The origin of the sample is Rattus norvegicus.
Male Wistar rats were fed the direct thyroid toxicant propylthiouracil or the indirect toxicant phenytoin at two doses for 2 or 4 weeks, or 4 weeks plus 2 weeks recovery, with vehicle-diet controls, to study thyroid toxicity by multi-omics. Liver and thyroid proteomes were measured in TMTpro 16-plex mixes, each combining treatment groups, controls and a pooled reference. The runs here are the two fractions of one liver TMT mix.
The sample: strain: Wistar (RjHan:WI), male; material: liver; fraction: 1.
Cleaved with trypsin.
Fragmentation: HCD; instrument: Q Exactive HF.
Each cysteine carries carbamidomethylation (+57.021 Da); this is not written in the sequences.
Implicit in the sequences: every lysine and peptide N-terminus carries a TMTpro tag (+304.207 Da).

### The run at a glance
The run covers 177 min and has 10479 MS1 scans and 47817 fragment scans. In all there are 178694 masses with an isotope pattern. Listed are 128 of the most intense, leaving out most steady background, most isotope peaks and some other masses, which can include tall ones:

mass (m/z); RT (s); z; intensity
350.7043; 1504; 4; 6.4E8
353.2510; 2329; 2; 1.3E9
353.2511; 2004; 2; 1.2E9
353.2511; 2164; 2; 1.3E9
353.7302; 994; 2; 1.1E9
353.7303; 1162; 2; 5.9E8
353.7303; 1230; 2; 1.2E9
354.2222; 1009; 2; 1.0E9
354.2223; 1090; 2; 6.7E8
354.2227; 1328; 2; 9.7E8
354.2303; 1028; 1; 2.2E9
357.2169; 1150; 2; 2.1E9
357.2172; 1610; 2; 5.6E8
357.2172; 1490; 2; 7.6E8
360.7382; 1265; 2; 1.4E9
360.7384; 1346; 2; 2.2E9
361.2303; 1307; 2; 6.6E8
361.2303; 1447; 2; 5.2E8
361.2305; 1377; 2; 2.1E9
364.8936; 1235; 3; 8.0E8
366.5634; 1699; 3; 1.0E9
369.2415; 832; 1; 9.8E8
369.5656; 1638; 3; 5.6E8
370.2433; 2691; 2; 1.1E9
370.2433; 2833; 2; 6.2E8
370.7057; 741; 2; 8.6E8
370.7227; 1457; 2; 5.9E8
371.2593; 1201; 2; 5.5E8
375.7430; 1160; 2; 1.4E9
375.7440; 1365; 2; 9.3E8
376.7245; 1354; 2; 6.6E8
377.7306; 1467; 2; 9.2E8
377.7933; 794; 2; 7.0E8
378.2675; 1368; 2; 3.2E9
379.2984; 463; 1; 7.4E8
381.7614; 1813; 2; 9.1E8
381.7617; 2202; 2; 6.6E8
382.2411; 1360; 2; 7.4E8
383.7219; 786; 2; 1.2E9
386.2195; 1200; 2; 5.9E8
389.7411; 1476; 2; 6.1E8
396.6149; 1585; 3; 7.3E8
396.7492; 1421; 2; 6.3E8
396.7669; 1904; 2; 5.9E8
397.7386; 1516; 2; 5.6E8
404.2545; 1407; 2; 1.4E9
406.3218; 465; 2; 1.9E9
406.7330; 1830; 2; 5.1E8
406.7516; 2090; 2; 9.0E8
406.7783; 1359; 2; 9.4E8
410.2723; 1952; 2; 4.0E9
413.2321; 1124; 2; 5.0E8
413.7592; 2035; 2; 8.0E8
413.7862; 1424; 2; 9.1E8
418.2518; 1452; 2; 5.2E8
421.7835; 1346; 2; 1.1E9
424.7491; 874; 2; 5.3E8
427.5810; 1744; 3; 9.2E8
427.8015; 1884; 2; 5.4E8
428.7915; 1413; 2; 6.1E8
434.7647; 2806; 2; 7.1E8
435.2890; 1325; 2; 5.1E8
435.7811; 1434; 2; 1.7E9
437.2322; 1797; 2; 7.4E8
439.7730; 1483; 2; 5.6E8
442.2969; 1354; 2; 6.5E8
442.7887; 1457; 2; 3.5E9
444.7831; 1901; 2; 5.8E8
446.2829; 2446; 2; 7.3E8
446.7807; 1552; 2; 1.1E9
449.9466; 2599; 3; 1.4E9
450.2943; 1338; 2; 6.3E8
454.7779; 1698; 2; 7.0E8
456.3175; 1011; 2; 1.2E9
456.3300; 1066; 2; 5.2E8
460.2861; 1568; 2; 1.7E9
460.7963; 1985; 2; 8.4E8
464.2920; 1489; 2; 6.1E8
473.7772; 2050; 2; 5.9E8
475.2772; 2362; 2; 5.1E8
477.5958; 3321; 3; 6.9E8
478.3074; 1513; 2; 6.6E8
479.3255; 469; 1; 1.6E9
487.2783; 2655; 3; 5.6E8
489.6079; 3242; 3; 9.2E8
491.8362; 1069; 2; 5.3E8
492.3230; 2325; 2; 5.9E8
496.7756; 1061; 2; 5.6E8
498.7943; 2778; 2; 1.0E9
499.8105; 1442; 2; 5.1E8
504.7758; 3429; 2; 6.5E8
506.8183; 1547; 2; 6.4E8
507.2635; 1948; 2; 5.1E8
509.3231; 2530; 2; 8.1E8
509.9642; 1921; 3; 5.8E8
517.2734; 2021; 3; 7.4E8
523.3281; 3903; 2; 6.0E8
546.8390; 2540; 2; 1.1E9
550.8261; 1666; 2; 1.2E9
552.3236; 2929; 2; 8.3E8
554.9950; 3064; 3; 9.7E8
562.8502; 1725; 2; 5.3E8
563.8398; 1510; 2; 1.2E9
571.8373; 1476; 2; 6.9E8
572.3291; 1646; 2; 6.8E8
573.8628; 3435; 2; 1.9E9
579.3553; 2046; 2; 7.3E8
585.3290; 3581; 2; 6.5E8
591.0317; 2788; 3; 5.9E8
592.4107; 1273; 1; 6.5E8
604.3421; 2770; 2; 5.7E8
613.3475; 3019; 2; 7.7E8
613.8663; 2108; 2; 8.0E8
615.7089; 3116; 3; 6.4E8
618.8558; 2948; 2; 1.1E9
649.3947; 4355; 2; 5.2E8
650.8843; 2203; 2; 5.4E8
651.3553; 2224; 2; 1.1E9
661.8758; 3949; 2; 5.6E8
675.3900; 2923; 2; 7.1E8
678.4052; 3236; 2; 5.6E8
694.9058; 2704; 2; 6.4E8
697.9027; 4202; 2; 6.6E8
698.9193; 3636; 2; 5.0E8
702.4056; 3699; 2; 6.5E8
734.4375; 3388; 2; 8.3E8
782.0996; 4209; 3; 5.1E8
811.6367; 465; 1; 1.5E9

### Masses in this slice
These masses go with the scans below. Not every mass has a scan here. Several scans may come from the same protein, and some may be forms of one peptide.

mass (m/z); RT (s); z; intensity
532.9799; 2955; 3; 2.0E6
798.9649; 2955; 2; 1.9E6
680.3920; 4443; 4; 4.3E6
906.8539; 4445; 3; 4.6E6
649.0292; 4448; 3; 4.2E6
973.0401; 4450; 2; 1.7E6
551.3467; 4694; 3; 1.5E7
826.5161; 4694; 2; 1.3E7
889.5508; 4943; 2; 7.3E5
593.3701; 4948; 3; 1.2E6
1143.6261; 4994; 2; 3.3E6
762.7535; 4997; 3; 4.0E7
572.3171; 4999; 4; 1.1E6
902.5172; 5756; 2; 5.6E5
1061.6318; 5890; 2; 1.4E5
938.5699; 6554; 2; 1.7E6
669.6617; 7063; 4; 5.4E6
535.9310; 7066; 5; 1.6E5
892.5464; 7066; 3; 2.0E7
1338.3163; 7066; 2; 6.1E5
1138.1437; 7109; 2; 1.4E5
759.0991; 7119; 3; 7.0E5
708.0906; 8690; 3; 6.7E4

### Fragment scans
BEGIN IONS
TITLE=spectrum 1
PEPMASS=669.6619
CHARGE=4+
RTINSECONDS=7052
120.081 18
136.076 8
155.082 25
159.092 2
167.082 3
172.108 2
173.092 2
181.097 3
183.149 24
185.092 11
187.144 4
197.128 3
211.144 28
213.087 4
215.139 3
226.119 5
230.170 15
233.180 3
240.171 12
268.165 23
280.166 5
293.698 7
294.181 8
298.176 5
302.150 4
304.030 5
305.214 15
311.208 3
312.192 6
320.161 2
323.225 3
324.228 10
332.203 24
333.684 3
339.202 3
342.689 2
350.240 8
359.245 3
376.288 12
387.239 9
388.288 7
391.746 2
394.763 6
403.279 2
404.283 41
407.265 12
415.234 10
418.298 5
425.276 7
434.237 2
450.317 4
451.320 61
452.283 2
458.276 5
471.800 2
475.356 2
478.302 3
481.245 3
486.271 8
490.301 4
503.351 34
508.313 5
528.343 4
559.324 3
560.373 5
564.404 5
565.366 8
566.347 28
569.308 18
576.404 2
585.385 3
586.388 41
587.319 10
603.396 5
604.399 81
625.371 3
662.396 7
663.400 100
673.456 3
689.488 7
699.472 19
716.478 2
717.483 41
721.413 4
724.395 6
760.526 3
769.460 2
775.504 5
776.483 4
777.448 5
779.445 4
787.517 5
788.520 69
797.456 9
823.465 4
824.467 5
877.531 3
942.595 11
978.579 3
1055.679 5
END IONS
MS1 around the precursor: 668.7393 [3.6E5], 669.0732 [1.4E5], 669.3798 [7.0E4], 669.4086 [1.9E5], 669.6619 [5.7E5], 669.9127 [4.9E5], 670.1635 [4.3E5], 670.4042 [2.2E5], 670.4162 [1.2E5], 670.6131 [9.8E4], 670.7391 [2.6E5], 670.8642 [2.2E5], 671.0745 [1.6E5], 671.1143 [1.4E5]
Annotation:
451.32  y_1
566.35  y_2
663.40  y_3
332.20  y_3++
776.48  y_4
877.53  y_5
978.58  y_6
404.28  b_1
503.35  b_2
604.40  b_3
717.48  b_4
788.52  b_5
942.60  b_7
1055.68  b_8
586.39  b_3-H2O
699.47  b_4-H2O
376.29  a_1
475.36  a_2
576.40  a_3
689.49  a_4
760.53  a_5
155.08  int(PG)
173.09  int(AT)
183.15  int(PL-CO)
185.09  int(PD-CO)
187.14  int(TI-CO)
197.13  int(TI-H2O)
211.14  int(PL)
213.09  int(PD)
215.14  int(TI)
226.12  int(APG)
268.17  int(PGL)
294.18  int(TPL-H2O)
302.15  int(FAT-H2O)
312.19  int(TPL)
320.16  int(FAT)
324.23  int(PLL)
339.20  int(IAPG)
415.23  int(PGLF)
425.28  int(TPLL)
486.27  int(PGLFA)
587.32  int(PGLFAT)
120.08  imm. F
305.21  tag ion
Leading candidate: VVTIAPGLFATPLLTTLPDK
ID confidence: near certain, 99%
Runners-up: nothing close
Protein: 3-hydroxyacyl-CoA dehydrogenase type-2 (Hsd17b10, O70351)

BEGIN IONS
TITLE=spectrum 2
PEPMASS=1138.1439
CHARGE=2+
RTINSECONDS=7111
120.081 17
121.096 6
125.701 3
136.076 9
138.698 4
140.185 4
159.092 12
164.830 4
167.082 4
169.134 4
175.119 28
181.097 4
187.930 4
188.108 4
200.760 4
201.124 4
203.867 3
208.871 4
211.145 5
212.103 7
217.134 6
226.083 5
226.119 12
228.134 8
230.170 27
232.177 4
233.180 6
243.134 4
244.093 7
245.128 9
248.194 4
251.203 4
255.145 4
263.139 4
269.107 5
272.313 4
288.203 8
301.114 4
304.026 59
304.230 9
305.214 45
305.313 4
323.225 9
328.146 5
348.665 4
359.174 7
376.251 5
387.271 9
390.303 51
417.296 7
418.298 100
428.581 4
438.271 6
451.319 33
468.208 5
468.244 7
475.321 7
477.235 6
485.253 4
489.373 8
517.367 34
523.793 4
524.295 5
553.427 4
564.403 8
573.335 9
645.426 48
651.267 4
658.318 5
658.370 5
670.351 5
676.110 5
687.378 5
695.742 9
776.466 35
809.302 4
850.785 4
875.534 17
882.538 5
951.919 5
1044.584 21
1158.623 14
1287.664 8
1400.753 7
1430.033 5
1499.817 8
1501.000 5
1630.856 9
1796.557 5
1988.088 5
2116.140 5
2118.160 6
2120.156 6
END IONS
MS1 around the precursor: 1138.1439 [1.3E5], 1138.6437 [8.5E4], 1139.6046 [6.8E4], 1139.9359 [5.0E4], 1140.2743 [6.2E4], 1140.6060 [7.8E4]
Annotation:
175.12  y_1
288.20  y_2
387.27  y_3
573.34  y_5
687.38  y_6
1044.58  y_9
1158.62  y_10
1287.66  y_11
1400.75  y_12
1499.82  y_13
1630.86  y_14
418.30  b_1
517.37  b_2
645.43  b_3
776.47  b_4
875.53  b_5
1988.09  b_15
670.35  y_6-NH3
390.30  a_1
489.37  a_2
212.10  int(NP)
217.13  int(PF-CO)
226.08  int(EN-H2O)
228.13  int(VQ)
243.13  int(IE)
244.09  int(EN)
245.13  int(PF)
301.11  int(NGE)
359.17  int(VQM)
658.32  int(PFLNGE)
120.08  imm. F
305.21  tag ion
Leading candidate: LVQMVIENPFLNGEVIR
ID confidence: near certain, 99%
Runners-up: nothing close
Protein: 3-hydroxyacyl-CoA dehydrogenase type-2 (Hsd17b10, O70351)

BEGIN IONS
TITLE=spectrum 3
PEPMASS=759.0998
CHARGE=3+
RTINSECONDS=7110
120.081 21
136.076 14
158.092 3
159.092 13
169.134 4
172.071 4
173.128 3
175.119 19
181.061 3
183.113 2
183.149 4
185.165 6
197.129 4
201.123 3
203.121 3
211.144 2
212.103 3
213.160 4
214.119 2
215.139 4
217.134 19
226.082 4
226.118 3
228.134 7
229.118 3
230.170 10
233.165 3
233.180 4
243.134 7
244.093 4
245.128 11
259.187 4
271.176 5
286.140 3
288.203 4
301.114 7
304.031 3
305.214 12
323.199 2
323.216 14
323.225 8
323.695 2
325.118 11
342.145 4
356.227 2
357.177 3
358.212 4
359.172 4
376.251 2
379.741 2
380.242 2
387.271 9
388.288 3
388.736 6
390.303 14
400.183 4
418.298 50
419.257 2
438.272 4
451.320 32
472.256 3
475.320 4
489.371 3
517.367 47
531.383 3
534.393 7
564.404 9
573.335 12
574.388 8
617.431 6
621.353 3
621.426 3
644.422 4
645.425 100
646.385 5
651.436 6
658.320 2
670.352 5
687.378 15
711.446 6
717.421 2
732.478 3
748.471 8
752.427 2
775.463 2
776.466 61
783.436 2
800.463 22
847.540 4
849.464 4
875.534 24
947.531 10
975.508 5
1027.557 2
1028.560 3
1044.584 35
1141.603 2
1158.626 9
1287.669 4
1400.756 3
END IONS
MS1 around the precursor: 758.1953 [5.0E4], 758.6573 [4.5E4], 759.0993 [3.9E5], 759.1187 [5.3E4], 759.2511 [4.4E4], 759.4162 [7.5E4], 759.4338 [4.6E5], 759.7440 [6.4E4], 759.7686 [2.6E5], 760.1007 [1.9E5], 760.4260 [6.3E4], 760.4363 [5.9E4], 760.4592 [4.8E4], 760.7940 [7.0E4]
The same neutral mass as scan 2, in a different charge state and at about the same time. The peaks in common include scan 2's y_2, y_3, y_5, y_6, y_9, y_10, y_11 and y_12.
Annotation:
175.12  y_1
288.20  y_2
387.27  y_3
573.34  y_5
687.38  y_6
800.46  y_7
947.53  y_8
1044.58  y_9
1158.63  y_10
1287.67  y_11
1400.76  y_12
418.30  b_1
517.37  b_2
645.43  b_3
776.47  b_4
875.53  b_5
158.09  y_1-NH3
271.18  y_2-NH3
670.35  y_6-NH3
783.44  y_7-NH3
1027.56  y_9-NH3
1141.60  y_10-NH3
390.30  a_1
489.37  a_2
617.43  a_3
748.47  a_4
847.54  a_5
172.07  int(NG)
185.17  int(VI-CO)
201.12  int(EV-CO)
212.10  int(NP)
213.16  int(VI)
215.14  int(IE-CO)
217.13  int(PF-CO)
226.08  int(EN-H2O)
228.13  int(VQ)
229.12  int(EV)
243.13  int(IE)
244.09  int(EN)
245.13  int(PF)
286.14  int(GEV)
301.11  int(NGE)
357.18  int(IEN)
358.21  int(PFL)
359.17  int(VQM)
400.18  int(NGEV)
472.26  int(QMVI)
658.32  int(PFLNGE)
120.08  imm. F
305.21  tag ion
1028.56  y_9-NH3 13C
Leading candidate: LVQMVIENPFLNGEVIR
ID confidence: near certain, 99%
Runners-up: nothing close
Protein: 3-hydroxyacyl-CoA dehydrogenase type-2 (Hsd17b10, O70351)

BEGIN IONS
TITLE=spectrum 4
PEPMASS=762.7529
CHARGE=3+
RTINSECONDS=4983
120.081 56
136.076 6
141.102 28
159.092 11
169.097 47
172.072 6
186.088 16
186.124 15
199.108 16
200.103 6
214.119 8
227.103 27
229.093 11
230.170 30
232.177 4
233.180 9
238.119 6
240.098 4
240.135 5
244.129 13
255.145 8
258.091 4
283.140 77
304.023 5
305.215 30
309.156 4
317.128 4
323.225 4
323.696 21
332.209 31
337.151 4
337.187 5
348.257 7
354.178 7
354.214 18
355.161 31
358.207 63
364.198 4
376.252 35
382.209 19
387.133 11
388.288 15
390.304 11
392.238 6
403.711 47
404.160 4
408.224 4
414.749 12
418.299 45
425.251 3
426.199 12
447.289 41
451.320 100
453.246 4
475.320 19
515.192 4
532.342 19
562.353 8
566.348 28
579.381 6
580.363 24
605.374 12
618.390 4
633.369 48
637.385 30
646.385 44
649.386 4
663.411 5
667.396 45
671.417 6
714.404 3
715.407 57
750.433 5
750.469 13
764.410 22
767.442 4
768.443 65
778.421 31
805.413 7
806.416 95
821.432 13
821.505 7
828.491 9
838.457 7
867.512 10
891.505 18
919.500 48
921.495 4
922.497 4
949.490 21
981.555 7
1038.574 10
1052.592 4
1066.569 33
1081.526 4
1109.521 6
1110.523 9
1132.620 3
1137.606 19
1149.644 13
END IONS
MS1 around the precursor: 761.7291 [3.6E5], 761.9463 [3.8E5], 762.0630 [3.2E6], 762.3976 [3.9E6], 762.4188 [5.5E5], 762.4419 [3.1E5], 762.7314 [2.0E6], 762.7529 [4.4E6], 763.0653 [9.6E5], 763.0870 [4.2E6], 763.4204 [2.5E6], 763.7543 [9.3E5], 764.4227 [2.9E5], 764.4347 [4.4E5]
Annotation:
451.32  y_1
580.36  y_2
667.40  y_3
768.44  y_4
867.51  y_5
981.56  y_6
1052.59  y_7
1149.64  y_8
418.30  b_1
475.32  b_2
532.34  b_3
646.39  b_4
806.42  b_5
919.50  b_6
1066.57  b_7
1137.61  b_8
562.35  y_2-H2O
649.39  y_3-H2O
750.43  y_4-H2O
425.25  y_5-H2O++
1132.62  y_8-NH3
390.30  a_1
618.39  a_4
778.42  a_5
891.51  a_6
1038.57  a_7
229.09  int(GGN)
240.14  int(APA)
283.14  int(PAN)
354.18  int(APAN)
382.21  int(PANV)
120.08  imm. F
305.22  tag ion
Leading candidate: LGGNCIFAPANVTSEK
ID confidence: near certain, 99%
Runners-up: nothing close
Protein: 3-hydroxyacyl-CoA dehydrogenase type-2 (Hsd17b10, O70351)
Another precursor seems to contribute: AAWMGQCPEQALADK [z=3] - b_2 447.29, y_2 566.35, b_3 633.37, y_3 637.39, y_4 750.47, b_4 764.41, b_5 821.43, y_5 821.51, b_6 949.49, b_7 1109.52

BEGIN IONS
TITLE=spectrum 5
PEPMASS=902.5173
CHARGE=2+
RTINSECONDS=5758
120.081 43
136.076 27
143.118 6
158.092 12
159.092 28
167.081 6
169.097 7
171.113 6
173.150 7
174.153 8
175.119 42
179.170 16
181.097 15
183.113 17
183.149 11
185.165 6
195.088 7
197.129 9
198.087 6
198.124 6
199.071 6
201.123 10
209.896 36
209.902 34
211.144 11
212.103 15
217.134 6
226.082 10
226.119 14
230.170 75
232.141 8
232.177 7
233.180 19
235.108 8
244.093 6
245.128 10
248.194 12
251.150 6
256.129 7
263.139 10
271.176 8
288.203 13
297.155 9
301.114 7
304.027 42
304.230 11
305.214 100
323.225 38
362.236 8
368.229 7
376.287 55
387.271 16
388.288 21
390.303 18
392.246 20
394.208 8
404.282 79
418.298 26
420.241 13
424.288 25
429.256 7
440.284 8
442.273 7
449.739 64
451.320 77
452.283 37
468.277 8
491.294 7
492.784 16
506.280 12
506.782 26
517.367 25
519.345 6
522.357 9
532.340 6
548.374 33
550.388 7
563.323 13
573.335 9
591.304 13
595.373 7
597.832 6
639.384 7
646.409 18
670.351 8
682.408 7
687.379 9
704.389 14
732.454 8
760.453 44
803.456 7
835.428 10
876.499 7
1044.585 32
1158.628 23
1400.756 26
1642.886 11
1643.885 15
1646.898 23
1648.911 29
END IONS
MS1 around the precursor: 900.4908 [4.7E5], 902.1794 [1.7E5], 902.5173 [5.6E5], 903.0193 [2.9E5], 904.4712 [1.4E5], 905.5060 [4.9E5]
Against scan 2, the neutral mass is about 471.25 Da lighter. Recurring here: that scan's y_1, y_2, y_3, y_5, y_6, y_9, y_10 and y_12. Shifted by that mass: scan 2's b_5 to 404.28 (b_1 here).
Annotation:
175.12  y_1
288.20  y_2
387.27  y_3
573.34  y_5
687.38  y_6
1044.59  y_9
1158.63  y_10
1400.76  y_12
404.28  b_1
517.37  b_2
646.41  b_3
760.45  b_4
158.09  y_1-NH3
271.18  y_2-NH3
670.35  y_6-NH3
376.29  a_1
732.45  a_4
301.11  int(NGE)
120.08  imm. F
305.21  tag ion
Leading candidate: VIENPFLNGEVIR
ID confidence: near certain, 99%
Runners-up: nothing close
Protein: 3-hydroxyacyl-CoA dehydrogenase type-2 (Hsd17b10, O70351)

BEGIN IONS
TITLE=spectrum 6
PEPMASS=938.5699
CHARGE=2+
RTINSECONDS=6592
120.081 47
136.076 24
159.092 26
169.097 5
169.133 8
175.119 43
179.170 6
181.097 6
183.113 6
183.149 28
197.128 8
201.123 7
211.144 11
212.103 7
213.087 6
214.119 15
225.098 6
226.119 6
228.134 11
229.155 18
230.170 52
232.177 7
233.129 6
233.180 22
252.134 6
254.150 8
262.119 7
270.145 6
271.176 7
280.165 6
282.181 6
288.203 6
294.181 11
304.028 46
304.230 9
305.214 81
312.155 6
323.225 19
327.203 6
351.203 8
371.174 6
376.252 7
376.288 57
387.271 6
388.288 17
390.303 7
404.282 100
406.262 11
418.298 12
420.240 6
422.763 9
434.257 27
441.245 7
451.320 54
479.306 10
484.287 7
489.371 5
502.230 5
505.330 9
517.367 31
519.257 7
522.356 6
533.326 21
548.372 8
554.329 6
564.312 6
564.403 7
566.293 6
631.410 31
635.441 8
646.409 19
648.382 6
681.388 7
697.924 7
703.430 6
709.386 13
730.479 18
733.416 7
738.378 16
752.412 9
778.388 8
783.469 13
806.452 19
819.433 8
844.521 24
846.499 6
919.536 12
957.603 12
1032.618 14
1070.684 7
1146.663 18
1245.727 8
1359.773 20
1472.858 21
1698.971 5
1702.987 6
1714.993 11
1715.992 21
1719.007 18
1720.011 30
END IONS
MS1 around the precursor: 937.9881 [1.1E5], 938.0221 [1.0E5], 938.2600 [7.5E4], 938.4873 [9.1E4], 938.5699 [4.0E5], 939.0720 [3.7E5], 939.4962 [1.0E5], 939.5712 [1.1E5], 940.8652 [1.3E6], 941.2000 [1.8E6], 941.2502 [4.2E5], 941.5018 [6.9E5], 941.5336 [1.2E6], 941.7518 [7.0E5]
Annotation:
175.12  y_1
288.20  y_2
387.27  y_3
648.38  y_5
806.45  y_7
919.54  y_8
1032.62  y_9
1146.66  y_10
1245.73  y_11
1359.77  y_12
1472.86  y_13
404.28  b_1
517.37  b_2
631.41  b_3
730.48  b_4
844.52  b_5
957.60  b_6
1070.68  b_7
271.18  y_2-NH3
484.29  y_4-NH3
376.29  a_1
489.37  a_2
327.20  int(INV)
441.25  int(INVN)
120.08  imm. F
305.21  tag ion
Leading candidate: VINVNLIGTFNVIR
ID confidence: near certain, 99%
Runners-up: nothing close
Protein: 3-hydroxyacyl-CoA dehydrogenase type-2 (Hsd17b10, O70351)

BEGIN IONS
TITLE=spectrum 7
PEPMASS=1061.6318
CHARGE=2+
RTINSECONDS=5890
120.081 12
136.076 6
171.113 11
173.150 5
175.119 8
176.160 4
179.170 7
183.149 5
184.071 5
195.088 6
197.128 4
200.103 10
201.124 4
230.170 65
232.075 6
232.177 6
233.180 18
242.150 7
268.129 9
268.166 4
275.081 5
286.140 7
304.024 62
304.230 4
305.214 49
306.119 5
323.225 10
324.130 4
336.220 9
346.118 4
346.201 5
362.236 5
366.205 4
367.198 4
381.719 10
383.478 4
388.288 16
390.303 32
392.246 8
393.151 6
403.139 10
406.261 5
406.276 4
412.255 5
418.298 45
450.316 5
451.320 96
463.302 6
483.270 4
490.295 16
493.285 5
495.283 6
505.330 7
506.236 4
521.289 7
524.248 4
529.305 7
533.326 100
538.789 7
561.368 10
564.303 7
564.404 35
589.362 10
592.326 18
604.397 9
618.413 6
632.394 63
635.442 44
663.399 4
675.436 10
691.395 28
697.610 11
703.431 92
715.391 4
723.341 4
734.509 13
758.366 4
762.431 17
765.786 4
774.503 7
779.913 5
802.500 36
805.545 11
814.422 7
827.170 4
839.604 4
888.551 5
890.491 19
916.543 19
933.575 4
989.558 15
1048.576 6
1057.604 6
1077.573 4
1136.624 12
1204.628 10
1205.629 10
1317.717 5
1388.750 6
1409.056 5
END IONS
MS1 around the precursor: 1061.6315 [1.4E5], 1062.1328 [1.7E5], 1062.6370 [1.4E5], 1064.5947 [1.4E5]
Annotation:
451.32  y_1
564.40  y_2
635.44  y_3
734.51  y_4
805.55  y_5
418.30  b_1
533.33  b_2
632.39  b_3
703.43  b_4
802.50  b_5
916.54  b_6
1204.63  b_9
1317.72  b_10
1388.75  b_11
618.41  y_3-NH3
390.30  a_1
505.33  a_2
604.40  a_3
675.44  a_4
774.50  a_5
888.55  a_6
171.11  int(VA)
232.08  int(CA)
242.15  int(AGI)
275.08  int(NC)
286.14  int(DVA)
346.12  int(NCA)
403.14  int(NCAG)
305.21  tag ion
1205.63  b_9 13C
Leading candidate: IDVAVNCAGIAVAIK
ID confidence: near certain, 99%
Runners-up: nothing close
Protein: 3-hydroxyacyl-CoA dehydrogenase type-2 (Hsd17b10, O70351)

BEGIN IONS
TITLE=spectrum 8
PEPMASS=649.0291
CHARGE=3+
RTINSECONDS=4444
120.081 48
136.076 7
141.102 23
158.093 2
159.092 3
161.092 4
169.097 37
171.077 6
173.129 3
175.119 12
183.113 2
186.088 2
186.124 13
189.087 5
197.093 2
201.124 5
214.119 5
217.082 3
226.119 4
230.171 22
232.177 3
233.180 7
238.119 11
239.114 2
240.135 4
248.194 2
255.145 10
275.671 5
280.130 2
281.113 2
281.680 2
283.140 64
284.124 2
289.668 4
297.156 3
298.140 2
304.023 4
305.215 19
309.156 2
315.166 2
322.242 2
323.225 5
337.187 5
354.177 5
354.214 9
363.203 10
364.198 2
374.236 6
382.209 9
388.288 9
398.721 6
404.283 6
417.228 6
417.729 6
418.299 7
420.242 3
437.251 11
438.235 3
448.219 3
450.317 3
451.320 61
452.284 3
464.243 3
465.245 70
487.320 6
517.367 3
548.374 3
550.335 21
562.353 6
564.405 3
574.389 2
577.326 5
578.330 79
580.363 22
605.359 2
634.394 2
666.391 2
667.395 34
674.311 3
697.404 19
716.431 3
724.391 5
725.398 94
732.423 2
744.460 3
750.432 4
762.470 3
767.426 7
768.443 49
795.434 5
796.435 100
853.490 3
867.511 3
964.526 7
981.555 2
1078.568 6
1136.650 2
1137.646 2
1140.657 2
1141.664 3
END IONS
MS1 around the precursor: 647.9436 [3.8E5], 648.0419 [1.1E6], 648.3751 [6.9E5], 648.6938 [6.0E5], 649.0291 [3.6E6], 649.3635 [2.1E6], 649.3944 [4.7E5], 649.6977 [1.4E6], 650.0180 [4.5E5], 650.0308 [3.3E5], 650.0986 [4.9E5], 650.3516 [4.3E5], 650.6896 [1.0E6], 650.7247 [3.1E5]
Relative to scan 4, the neutral mass is about 341.17 Da lighter. The peaks in common include scan 4's y_1, y_2, y_3, y_4, y_5 and y_6. Shifted by that mass: scan 4's b_5 to 465.25 (b_1 here), b_6 to 578.33 (b_2 here), b_7 to 725.40 (b_3 here), b_8 to 796.44 (b_4 here).
Annotation:
451.32  y_1
580.36  y_2
667.40  y_3
768.44  y_4
867.51  y_5
981.56  y_6
465.25  b_1
578.33  b_2
725.40  b_3
796.44  b_4
964.53  b_6
1078.57  b_7
562.35  y_2-H2O
281.68  y_2-H2O++
750.43  y_4-H2O
437.25  a_1
550.34  a_2
697.40  a_3
141.10  int(AP-CO)
158.09  int(AN-CO)
161.09  int(TS-CO)
169.10  int(AP)
171.08  int(TS-H2O)
173.13  int(VT-CO)
183.11  int(VT-H2O)
186.09  int(AN)
186.12  int(NV-CO)
189.09  int(TS)
201.12  int(VT)
214.12  int(NV)
217.08  int(SE)
240.14  int(APA)
283.14  int(PAN)
297.16  int(NVT-H2O)
315.17  int(NVT)
354.18  int(APAN)
382.21  int(PANV)
120.08  imm. F
305.22  tag ion
Leading candidate: CIFAPANVTSEK
ID confidence: near certain, 99%
Runners-up: nothing close
Protein: 3-hydroxyacyl-CoA dehydrogenase type-2 (Hsd17b10, O70351)

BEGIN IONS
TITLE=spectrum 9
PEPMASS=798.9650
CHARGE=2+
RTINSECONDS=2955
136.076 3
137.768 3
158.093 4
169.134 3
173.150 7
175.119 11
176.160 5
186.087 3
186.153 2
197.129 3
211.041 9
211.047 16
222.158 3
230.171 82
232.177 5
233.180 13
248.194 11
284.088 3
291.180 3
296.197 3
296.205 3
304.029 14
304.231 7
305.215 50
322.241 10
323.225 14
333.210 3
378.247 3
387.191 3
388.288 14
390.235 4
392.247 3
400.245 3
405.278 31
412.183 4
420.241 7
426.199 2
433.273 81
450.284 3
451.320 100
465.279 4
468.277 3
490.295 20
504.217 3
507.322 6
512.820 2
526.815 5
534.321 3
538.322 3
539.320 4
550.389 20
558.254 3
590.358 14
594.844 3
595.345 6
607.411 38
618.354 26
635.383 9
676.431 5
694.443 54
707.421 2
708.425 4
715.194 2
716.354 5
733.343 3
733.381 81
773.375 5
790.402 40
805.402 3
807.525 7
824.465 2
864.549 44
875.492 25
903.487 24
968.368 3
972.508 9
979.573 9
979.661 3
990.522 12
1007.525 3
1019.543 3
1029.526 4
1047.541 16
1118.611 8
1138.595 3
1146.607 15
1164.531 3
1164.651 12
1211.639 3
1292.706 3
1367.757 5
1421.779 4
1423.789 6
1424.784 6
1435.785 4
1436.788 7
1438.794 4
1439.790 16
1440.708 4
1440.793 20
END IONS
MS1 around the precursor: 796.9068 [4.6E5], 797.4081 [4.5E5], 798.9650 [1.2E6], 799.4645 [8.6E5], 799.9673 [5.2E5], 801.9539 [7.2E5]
Annotation:
451.32  y_1
550.39  y_2
607.41  y_3
694.44  y_4
807.53  y_5
864.55  y_6
979.57  y_7
1164.65  y_9
433.27  b_1
490.30  b_2
618.35  b_3
733.38  b_4
790.40  b_5
903.49  b_6
990.52  b_7
1047.54  b_8
1146.61  b_9
676.43  y_4-H2O
716.35  b_4-NH3
773.38  b_5-NH3
972.51  b_7-H2O
1029.53  b_8-H2O
405.28  a_1
590.36  a_3
875.49  a_6
1019.54  a_8
1118.61  a_9
158.09  int(GQ-CO)
186.09  int(GQ)
305.22  tag ion
Leading candidate: QGQDGLSGVK
ID confidence: near certain, 99%
Runners-up: nothing close
Protein: Endoplasmic reticulum resident protein 29 (Erp29, P52555)

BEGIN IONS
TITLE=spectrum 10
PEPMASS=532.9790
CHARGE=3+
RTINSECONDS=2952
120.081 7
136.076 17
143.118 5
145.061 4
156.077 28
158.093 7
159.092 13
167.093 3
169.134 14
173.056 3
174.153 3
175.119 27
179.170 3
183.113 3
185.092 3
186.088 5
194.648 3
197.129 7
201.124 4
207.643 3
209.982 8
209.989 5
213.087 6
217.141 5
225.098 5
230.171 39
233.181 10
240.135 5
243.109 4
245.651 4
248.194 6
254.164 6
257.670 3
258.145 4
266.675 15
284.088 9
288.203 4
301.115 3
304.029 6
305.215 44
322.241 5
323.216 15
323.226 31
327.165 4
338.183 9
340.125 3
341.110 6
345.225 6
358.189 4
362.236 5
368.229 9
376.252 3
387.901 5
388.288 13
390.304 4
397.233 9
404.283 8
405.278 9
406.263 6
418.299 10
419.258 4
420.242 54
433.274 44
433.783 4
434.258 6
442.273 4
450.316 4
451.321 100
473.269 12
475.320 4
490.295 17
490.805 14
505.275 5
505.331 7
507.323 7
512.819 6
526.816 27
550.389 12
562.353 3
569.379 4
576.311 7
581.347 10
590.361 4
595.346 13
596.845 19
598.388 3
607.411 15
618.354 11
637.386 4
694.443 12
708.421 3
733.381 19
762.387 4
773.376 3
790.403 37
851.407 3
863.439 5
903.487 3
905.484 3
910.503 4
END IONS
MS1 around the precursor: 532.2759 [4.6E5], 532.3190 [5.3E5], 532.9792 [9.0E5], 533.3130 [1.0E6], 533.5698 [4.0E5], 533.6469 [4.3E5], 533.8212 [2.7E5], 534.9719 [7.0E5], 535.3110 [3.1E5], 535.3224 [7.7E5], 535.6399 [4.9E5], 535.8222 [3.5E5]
The same neutral mass as scan 9, at another charge and at about the same time. The peaks in common include that scan's b_3, b_4, b_5, b_6, y_1, y_2, y_3 and y_4.
Annotation:
451.32  y_1
550.39  y_2
607.41  y_3
694.44  y_4
433.27  b_1
490.30  b_2
618.35  b_3
733.38  b_4
790.40  b_5
903.49  b_6
473.27  b_2-NH3
773.38  b_5-NH3
405.28  a_1
590.36  a_3
240.14  int(GLS-H2O)
258.15  int(GLS)
301.12  int(GQD)
305.22  tag ion
Leading candidate: QGQDGLSGVK
ID confidence: near certain, 99%
Runners-up: nothing close
Protein: Endoplasmic reticulum resident protein 29 (Erp29, P52555)

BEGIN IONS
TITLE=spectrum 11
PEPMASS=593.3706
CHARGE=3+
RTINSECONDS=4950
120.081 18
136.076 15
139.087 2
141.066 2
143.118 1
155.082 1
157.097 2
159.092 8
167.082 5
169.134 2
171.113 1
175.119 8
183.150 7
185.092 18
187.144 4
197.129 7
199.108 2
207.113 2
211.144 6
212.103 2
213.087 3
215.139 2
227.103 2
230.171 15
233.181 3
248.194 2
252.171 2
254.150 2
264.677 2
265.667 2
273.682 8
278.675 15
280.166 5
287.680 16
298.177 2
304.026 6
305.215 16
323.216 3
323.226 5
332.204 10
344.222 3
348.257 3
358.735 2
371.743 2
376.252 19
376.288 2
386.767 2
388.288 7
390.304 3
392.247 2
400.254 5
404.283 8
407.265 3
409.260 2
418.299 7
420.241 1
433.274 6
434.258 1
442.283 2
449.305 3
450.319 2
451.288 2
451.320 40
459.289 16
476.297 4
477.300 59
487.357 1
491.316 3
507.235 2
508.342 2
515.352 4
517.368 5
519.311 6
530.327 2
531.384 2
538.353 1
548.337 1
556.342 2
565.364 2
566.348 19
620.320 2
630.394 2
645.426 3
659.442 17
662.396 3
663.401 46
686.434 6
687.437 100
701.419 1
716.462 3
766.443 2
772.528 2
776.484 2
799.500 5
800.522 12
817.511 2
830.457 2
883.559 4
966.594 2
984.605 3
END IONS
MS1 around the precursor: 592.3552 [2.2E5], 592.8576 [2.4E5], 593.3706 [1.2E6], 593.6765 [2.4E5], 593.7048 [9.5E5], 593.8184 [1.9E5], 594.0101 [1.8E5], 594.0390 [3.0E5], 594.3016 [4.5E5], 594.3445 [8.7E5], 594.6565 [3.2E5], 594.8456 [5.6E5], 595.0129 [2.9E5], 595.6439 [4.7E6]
Relative to scan 1, this peptide measures about 897.53 Da lighter. Shared peaks include that scan's y_1, y_2, y_3, y_3++ and y_4.
Annotation:
451.32  y_1
566.35  y_2
663.40  y_3
332.20  y_3++
776.48  y_4
376.25  b_1
477.30  b_2
687.44  b_4
800.52  b_5
548.34  y_2-H2O
459.29  b_2-H2O
556.34  b_3-H2O
883.56  b_6-H2O
984.61  b_7-H2O
348.26  a_1
449.31  a_2
659.44  a_4
772.53  a_5
171.11  int(TP-CO)
183.15  int(PL-CO)
185.09  int(PD-CO)
187.14  int(LT-CO)
197.13  int(LT-H2O)
199.11  int(TP)
211.14  int(PL)
213.09  int(PD)
215.14  int(LT)
305.22  tag ion
Leading candidate: ATPLLTTLPDK
ID confidence: near certain, 99%
Runners-up: nothing close
Protein: 3-hydroxyacyl-CoA dehydrogenase type-2 (Hsd17b10, O70351)

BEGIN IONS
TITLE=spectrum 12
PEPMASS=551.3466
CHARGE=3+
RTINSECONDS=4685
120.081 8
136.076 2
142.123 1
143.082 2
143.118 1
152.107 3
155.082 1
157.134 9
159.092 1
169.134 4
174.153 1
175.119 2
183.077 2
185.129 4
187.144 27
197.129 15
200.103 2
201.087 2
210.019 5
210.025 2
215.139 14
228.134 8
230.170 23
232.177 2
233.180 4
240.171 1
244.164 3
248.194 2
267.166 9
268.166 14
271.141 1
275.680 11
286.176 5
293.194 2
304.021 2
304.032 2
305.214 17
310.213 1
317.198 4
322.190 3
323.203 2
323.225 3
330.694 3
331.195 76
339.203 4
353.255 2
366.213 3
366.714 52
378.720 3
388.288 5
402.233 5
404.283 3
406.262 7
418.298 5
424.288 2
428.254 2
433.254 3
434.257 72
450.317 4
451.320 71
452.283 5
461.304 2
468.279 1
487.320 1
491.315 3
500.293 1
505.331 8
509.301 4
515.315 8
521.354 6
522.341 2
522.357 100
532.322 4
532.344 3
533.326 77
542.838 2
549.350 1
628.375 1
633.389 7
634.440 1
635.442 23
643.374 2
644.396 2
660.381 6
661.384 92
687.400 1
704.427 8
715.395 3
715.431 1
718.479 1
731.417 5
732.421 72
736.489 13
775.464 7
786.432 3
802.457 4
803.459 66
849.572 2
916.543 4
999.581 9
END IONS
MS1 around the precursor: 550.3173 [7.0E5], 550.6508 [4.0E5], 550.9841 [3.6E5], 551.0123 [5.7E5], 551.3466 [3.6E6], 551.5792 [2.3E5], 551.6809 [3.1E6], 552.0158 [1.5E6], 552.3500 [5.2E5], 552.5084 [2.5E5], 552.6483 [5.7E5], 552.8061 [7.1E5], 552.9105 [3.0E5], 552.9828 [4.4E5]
Annotation:
451.32  y_1
522.36  y_2
635.44  y_3
736.49  y_4
849.57  y_5
434.26  b_1
533.33  b_2
661.38  b_3
732.42  b_4
803.46  b_5
916.54  b_6
718.48  y_4-H2O
487.32  y_7-H2O++
515.32  b_2-H2O
643.37  b_3-H2O
715.40  b_4-NH3
786.43  b_5-NH3
999.58  b_7-H2O
406.26  a_1
505.33  a_2
633.39  a_3
704.43  a_4
775.46  a_5
143.08  int(AA)
157.13  int(AL-CO)
185.13  int(AL)
187.14  int(LT-CO)
197.13  int(LT-H2O)
200.10  int(QA)
215.14  int(LT)
228.13  int(VQ)
268.17  int(ALT-H2O)
271.14  int(QAA)
286.18  int(ALT)
305.21  tag ion
Leading candidate: EVQAALTLAK
ID confidence: near certain, 99%
Runners-up: nothing close
Protein: 3-hydroxyacyl-CoA dehydrogenase type-2 (Hsd17b10, O70351)

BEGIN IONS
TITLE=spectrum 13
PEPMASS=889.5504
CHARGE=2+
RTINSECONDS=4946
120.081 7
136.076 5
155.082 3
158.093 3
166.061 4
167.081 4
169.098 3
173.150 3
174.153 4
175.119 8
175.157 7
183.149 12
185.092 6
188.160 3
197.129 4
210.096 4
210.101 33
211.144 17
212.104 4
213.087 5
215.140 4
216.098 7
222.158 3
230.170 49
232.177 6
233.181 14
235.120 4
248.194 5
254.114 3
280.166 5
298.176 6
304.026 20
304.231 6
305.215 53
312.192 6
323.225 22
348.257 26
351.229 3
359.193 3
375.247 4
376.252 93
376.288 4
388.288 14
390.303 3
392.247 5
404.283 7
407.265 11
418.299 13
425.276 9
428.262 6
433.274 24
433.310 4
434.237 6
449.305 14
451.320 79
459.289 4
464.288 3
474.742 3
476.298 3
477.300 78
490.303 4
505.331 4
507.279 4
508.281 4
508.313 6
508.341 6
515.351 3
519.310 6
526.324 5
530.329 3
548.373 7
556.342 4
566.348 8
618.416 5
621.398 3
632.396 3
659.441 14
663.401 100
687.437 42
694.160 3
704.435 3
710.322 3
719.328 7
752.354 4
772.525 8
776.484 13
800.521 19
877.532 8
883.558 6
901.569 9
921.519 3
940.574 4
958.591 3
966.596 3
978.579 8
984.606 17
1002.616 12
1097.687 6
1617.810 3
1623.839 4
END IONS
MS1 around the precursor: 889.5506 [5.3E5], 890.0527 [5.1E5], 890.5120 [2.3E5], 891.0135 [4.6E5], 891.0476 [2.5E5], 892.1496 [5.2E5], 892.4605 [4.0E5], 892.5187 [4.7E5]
The same neutral mass as scan 11, at another charge and at about the same time. Shared peaks include scan 11's b_1, b_2, b_4, b_5, y_1, y_2, y_3 and y_4.
Annotation:
451.32  y_1
566.35  y_2
663.40  y_3
776.48  y_4
877.53  y_5
978.58  y_6
376.25  b_1
477.30  b_2
687.44  b_4
800.52  b_5
901.57  b_6
1002.62  b_7
433.31  y_1-H2O
459.29  b_2-H2O
556.34  b_3-H2O
883.56  b_6-H2O
984.61  b_7-H2O
1097.69  b_8-H2O
348.26  a_1
449.31  a_2
659.44  a_4
772.53  a_5
183.15  int(PL-CO)
185.09  int(PD-CO)
197.13  int(LT-H2O)
211.14  int(PL)
213.09  int(PD)
215.14  int(LT)
312.19  int(TPL)
425.28  int(TPLL)
526.32  int(PLLTT)
305.22  tag ion
Leading candidate: ATPLLTTLPDK
ID confidence: near certain, 99%
Runners-up: nothing close
Protein: 3-hydroxyacyl-CoA dehydrogenase type-2 (Hsd17b10, O70351)

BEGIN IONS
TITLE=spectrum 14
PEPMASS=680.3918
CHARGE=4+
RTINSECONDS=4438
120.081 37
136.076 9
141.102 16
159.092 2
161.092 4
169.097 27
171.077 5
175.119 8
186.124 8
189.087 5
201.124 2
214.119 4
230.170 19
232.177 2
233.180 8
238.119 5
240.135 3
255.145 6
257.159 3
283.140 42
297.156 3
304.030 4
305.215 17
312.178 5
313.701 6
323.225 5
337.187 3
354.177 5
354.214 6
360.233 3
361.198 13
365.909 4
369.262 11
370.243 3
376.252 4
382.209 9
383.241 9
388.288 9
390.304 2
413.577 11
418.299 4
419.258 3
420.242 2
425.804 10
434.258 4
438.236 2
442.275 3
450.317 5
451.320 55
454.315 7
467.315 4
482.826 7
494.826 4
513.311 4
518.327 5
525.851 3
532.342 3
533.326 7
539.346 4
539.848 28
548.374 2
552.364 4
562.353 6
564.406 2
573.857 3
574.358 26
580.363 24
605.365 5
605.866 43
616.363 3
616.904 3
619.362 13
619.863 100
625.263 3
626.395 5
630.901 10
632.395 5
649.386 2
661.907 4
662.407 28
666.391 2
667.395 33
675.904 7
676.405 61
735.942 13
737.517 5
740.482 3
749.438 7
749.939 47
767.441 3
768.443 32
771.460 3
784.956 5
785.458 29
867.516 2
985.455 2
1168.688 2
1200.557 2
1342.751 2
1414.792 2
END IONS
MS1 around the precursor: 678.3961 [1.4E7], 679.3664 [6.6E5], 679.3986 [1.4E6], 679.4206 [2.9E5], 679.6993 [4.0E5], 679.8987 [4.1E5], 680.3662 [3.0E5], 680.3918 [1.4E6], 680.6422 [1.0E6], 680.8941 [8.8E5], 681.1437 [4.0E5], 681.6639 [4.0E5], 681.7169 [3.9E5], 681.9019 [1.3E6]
Relative to scan 4, the neutral mass is about 432.30 Da heavier. The peaks in common include that scan's y_1, y_2, y_3, y_4 and y_5.
Annotation:
451.32  y_1
580.36  y_2
667.40  y_3
768.44  y_4
867.52  y_5
434.26  y_5++
737.52  b_1
369.26  b_1++
425.80  b_2++
454.32  b_3++
482.83  b_4++
539.85  b_5++
619.86  b_6++
676.41  b_7++
749.94  b_8++
785.46  b_9++
562.35  y_2-H2O
649.39  y_3-H2O
141.10  int(AP-CO)
161.09  int(TS-CO)
169.10  int(AP)
171.08  int(TS-H2O)
186.12  int(NV-CO)
189.09  int(TS)
201.12  int(VT)
214.12  int(NV)
240.14  int(APA)
283.14  int(PAN)
354.18  int(APAN)
382.21  int(PANV)
120.08  imm. F
305.22  tag ion
Leading candidate: KLGGNCIFAPANVTSEK
ID confidence: near certain, 99%
Runners-up: nothing close
Protein: 3-hydroxyacyl-CoA dehydrogenase type-2 (Hsd17b10, O70351)

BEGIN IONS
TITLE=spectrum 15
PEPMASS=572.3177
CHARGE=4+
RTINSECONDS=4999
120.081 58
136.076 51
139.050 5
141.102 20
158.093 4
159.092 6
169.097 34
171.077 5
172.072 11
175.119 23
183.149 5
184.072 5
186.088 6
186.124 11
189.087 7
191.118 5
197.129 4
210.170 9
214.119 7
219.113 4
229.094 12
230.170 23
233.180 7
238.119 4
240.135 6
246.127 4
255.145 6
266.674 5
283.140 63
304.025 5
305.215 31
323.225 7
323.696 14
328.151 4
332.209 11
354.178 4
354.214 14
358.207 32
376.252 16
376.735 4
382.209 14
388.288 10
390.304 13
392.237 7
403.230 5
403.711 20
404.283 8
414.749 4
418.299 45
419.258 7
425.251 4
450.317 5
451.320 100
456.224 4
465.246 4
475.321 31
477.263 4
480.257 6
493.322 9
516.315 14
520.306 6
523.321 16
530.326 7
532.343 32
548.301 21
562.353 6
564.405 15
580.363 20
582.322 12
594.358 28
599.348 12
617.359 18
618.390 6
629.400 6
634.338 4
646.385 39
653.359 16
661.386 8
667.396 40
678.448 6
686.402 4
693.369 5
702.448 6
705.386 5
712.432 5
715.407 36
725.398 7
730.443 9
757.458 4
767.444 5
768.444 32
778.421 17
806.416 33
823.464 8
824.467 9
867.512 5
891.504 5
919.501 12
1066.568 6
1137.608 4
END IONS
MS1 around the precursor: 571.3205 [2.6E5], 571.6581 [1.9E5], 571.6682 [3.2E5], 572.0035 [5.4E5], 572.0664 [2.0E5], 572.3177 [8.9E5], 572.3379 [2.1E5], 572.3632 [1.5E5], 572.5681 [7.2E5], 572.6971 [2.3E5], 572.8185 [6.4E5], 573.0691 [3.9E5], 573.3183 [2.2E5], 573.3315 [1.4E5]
The same neutral mass as scan 4, in a different charge state and at about the same time. Recurring here: that scan's b_6, b_7, b_8, y_1, y_2, y_3, y_4 and y_5.
Annotation:
451.32  y_1
580.36  y_2
667.40  y_3
768.44  y_4
867.51  y_5
418.30  b_1
475.32  b_2
532.34  b_3
646.39  b_4
806.42  b_5
919.50  b_6
1066.57  b_7
1137.61  b_8
562.35  y_2-H2O
425.25  y_5-H2O++
390.30  a_1
618.39  a_4
778.42  a_5
891.50  a_6
229.09  int(GGN)
240.14  int(APA)
283.14  int(PAN)
354.18  int(APAN)
382.21  int(PANV)
120.08  imm. F
305.22  tag ion
Leading candidate: LGGNCIFAPANVTSEK
ID confidence: near certain, 99%
Runners-up: nothing close
Protein: 3-hydroxyacyl-CoA dehydrogenase type-2 (Hsd17b10, O70351)

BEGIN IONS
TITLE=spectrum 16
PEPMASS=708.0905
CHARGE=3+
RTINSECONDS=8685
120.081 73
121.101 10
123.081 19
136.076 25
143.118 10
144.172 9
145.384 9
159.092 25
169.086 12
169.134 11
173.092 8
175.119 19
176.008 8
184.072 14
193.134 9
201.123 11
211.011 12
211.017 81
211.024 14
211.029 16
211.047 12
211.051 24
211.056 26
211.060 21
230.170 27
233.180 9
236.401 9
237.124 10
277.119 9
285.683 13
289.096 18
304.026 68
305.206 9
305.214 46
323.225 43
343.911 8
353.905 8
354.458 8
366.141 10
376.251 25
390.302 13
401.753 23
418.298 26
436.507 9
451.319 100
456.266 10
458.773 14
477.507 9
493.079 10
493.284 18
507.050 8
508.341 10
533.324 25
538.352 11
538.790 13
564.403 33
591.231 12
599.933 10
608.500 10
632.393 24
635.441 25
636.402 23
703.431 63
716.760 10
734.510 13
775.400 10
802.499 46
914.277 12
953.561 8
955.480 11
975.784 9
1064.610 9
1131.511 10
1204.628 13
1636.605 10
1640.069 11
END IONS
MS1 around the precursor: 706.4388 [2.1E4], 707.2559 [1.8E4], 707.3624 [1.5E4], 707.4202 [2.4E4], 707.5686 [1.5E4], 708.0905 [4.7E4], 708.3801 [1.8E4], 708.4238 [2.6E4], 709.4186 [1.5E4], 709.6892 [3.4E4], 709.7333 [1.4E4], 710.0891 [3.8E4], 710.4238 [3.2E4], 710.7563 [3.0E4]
Same neutral mass as scan 7, at another charge, but 47 min later. Recurring here: that scan's b_3, b_4, b_5, b_9, y_1, y_2, y_3 and y_4.
Annotation:
451.32  y_1
564.40  y_2
635.44  y_3
734.51  y_4
418.30  b_1
533.32  b_2
632.39  b_3
703.43  b_4
802.50  b_5
1204.63  b_9
390.30  a_1
289.10  int(CAG)
305.21  tag ion
Leading candidate: IDVAVNCAGIAVAIK
ID confidence: near certain, 99%
Runners-up: nothing close
Protein: 3-hydroxyacyl-CoA dehydrogenase type-2 (Hsd17b10, O70351)

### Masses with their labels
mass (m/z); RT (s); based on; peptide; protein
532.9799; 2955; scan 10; QGQDGLSGVK; Erp29
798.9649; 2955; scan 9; QGQDGLSGVK; Erp29
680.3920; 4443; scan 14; KLGGNCIFAPANVTSEK; Hsd17b10
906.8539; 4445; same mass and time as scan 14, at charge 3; KLGGNCIFAPANVTSEK; Hsd17b10
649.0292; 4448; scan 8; CIFAPANVTSEK; Hsd17b10
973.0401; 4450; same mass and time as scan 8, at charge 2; CIFAPANVTSEK; Hsd17b10
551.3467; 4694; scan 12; EVQAALTLAK; Hsd17b10
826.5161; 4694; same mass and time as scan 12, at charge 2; EVQAALTLAK; Hsd17b10
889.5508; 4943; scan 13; ATPLLTTLPDK; Hsd17b10
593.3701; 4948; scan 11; ATPLLTTLPDK; Hsd17b10
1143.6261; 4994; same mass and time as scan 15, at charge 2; LGGNCIFAPANVTSEK; Hsd17b10
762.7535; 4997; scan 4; LGGNCIFAPANVTSEK; Hsd17b10
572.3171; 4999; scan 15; LGGNCIFAPANVTSEK; Hsd17b10
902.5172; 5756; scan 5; VIENPFLNGEVIR; Hsd17b10
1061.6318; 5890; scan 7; IDVAVNCAGIAVAIK; Hsd17b10
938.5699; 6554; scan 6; VINVNLIGTFNVIR; Hsd17b10
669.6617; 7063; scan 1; VVTIAPGLFATPLLTTLPDK; Hsd17b10
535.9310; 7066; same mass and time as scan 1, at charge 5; VVTIAPGLFATPLLTTLPDK; Hsd17b10
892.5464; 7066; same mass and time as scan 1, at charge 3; VVTIAPGLFATPLLTTLPDK; Hsd17b10
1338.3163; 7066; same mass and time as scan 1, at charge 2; VVTIAPGLFATPLLTTLPDK; Hsd17b10
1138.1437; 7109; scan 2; LVQMVIENPFLNGEVIR; Hsd17b10
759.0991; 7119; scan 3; LVQMVIENPFLNGEVIR; Hsd17b10
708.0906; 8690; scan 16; IDVAVNCAGIAVAIK; Hsd17b10

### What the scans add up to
- Scans 1, 2, 3, 4, 5, 6, 7, 8, 11, 12, 13, 14, 15 and 16: 10 peptides of 3-hydroxyacyl-CoA dehydrogenase type-2 (Hsd17b10, O70351). These scans cover residues 53-79, 85-99, 117-130, 193-212 and 236-252 of its 261 residues.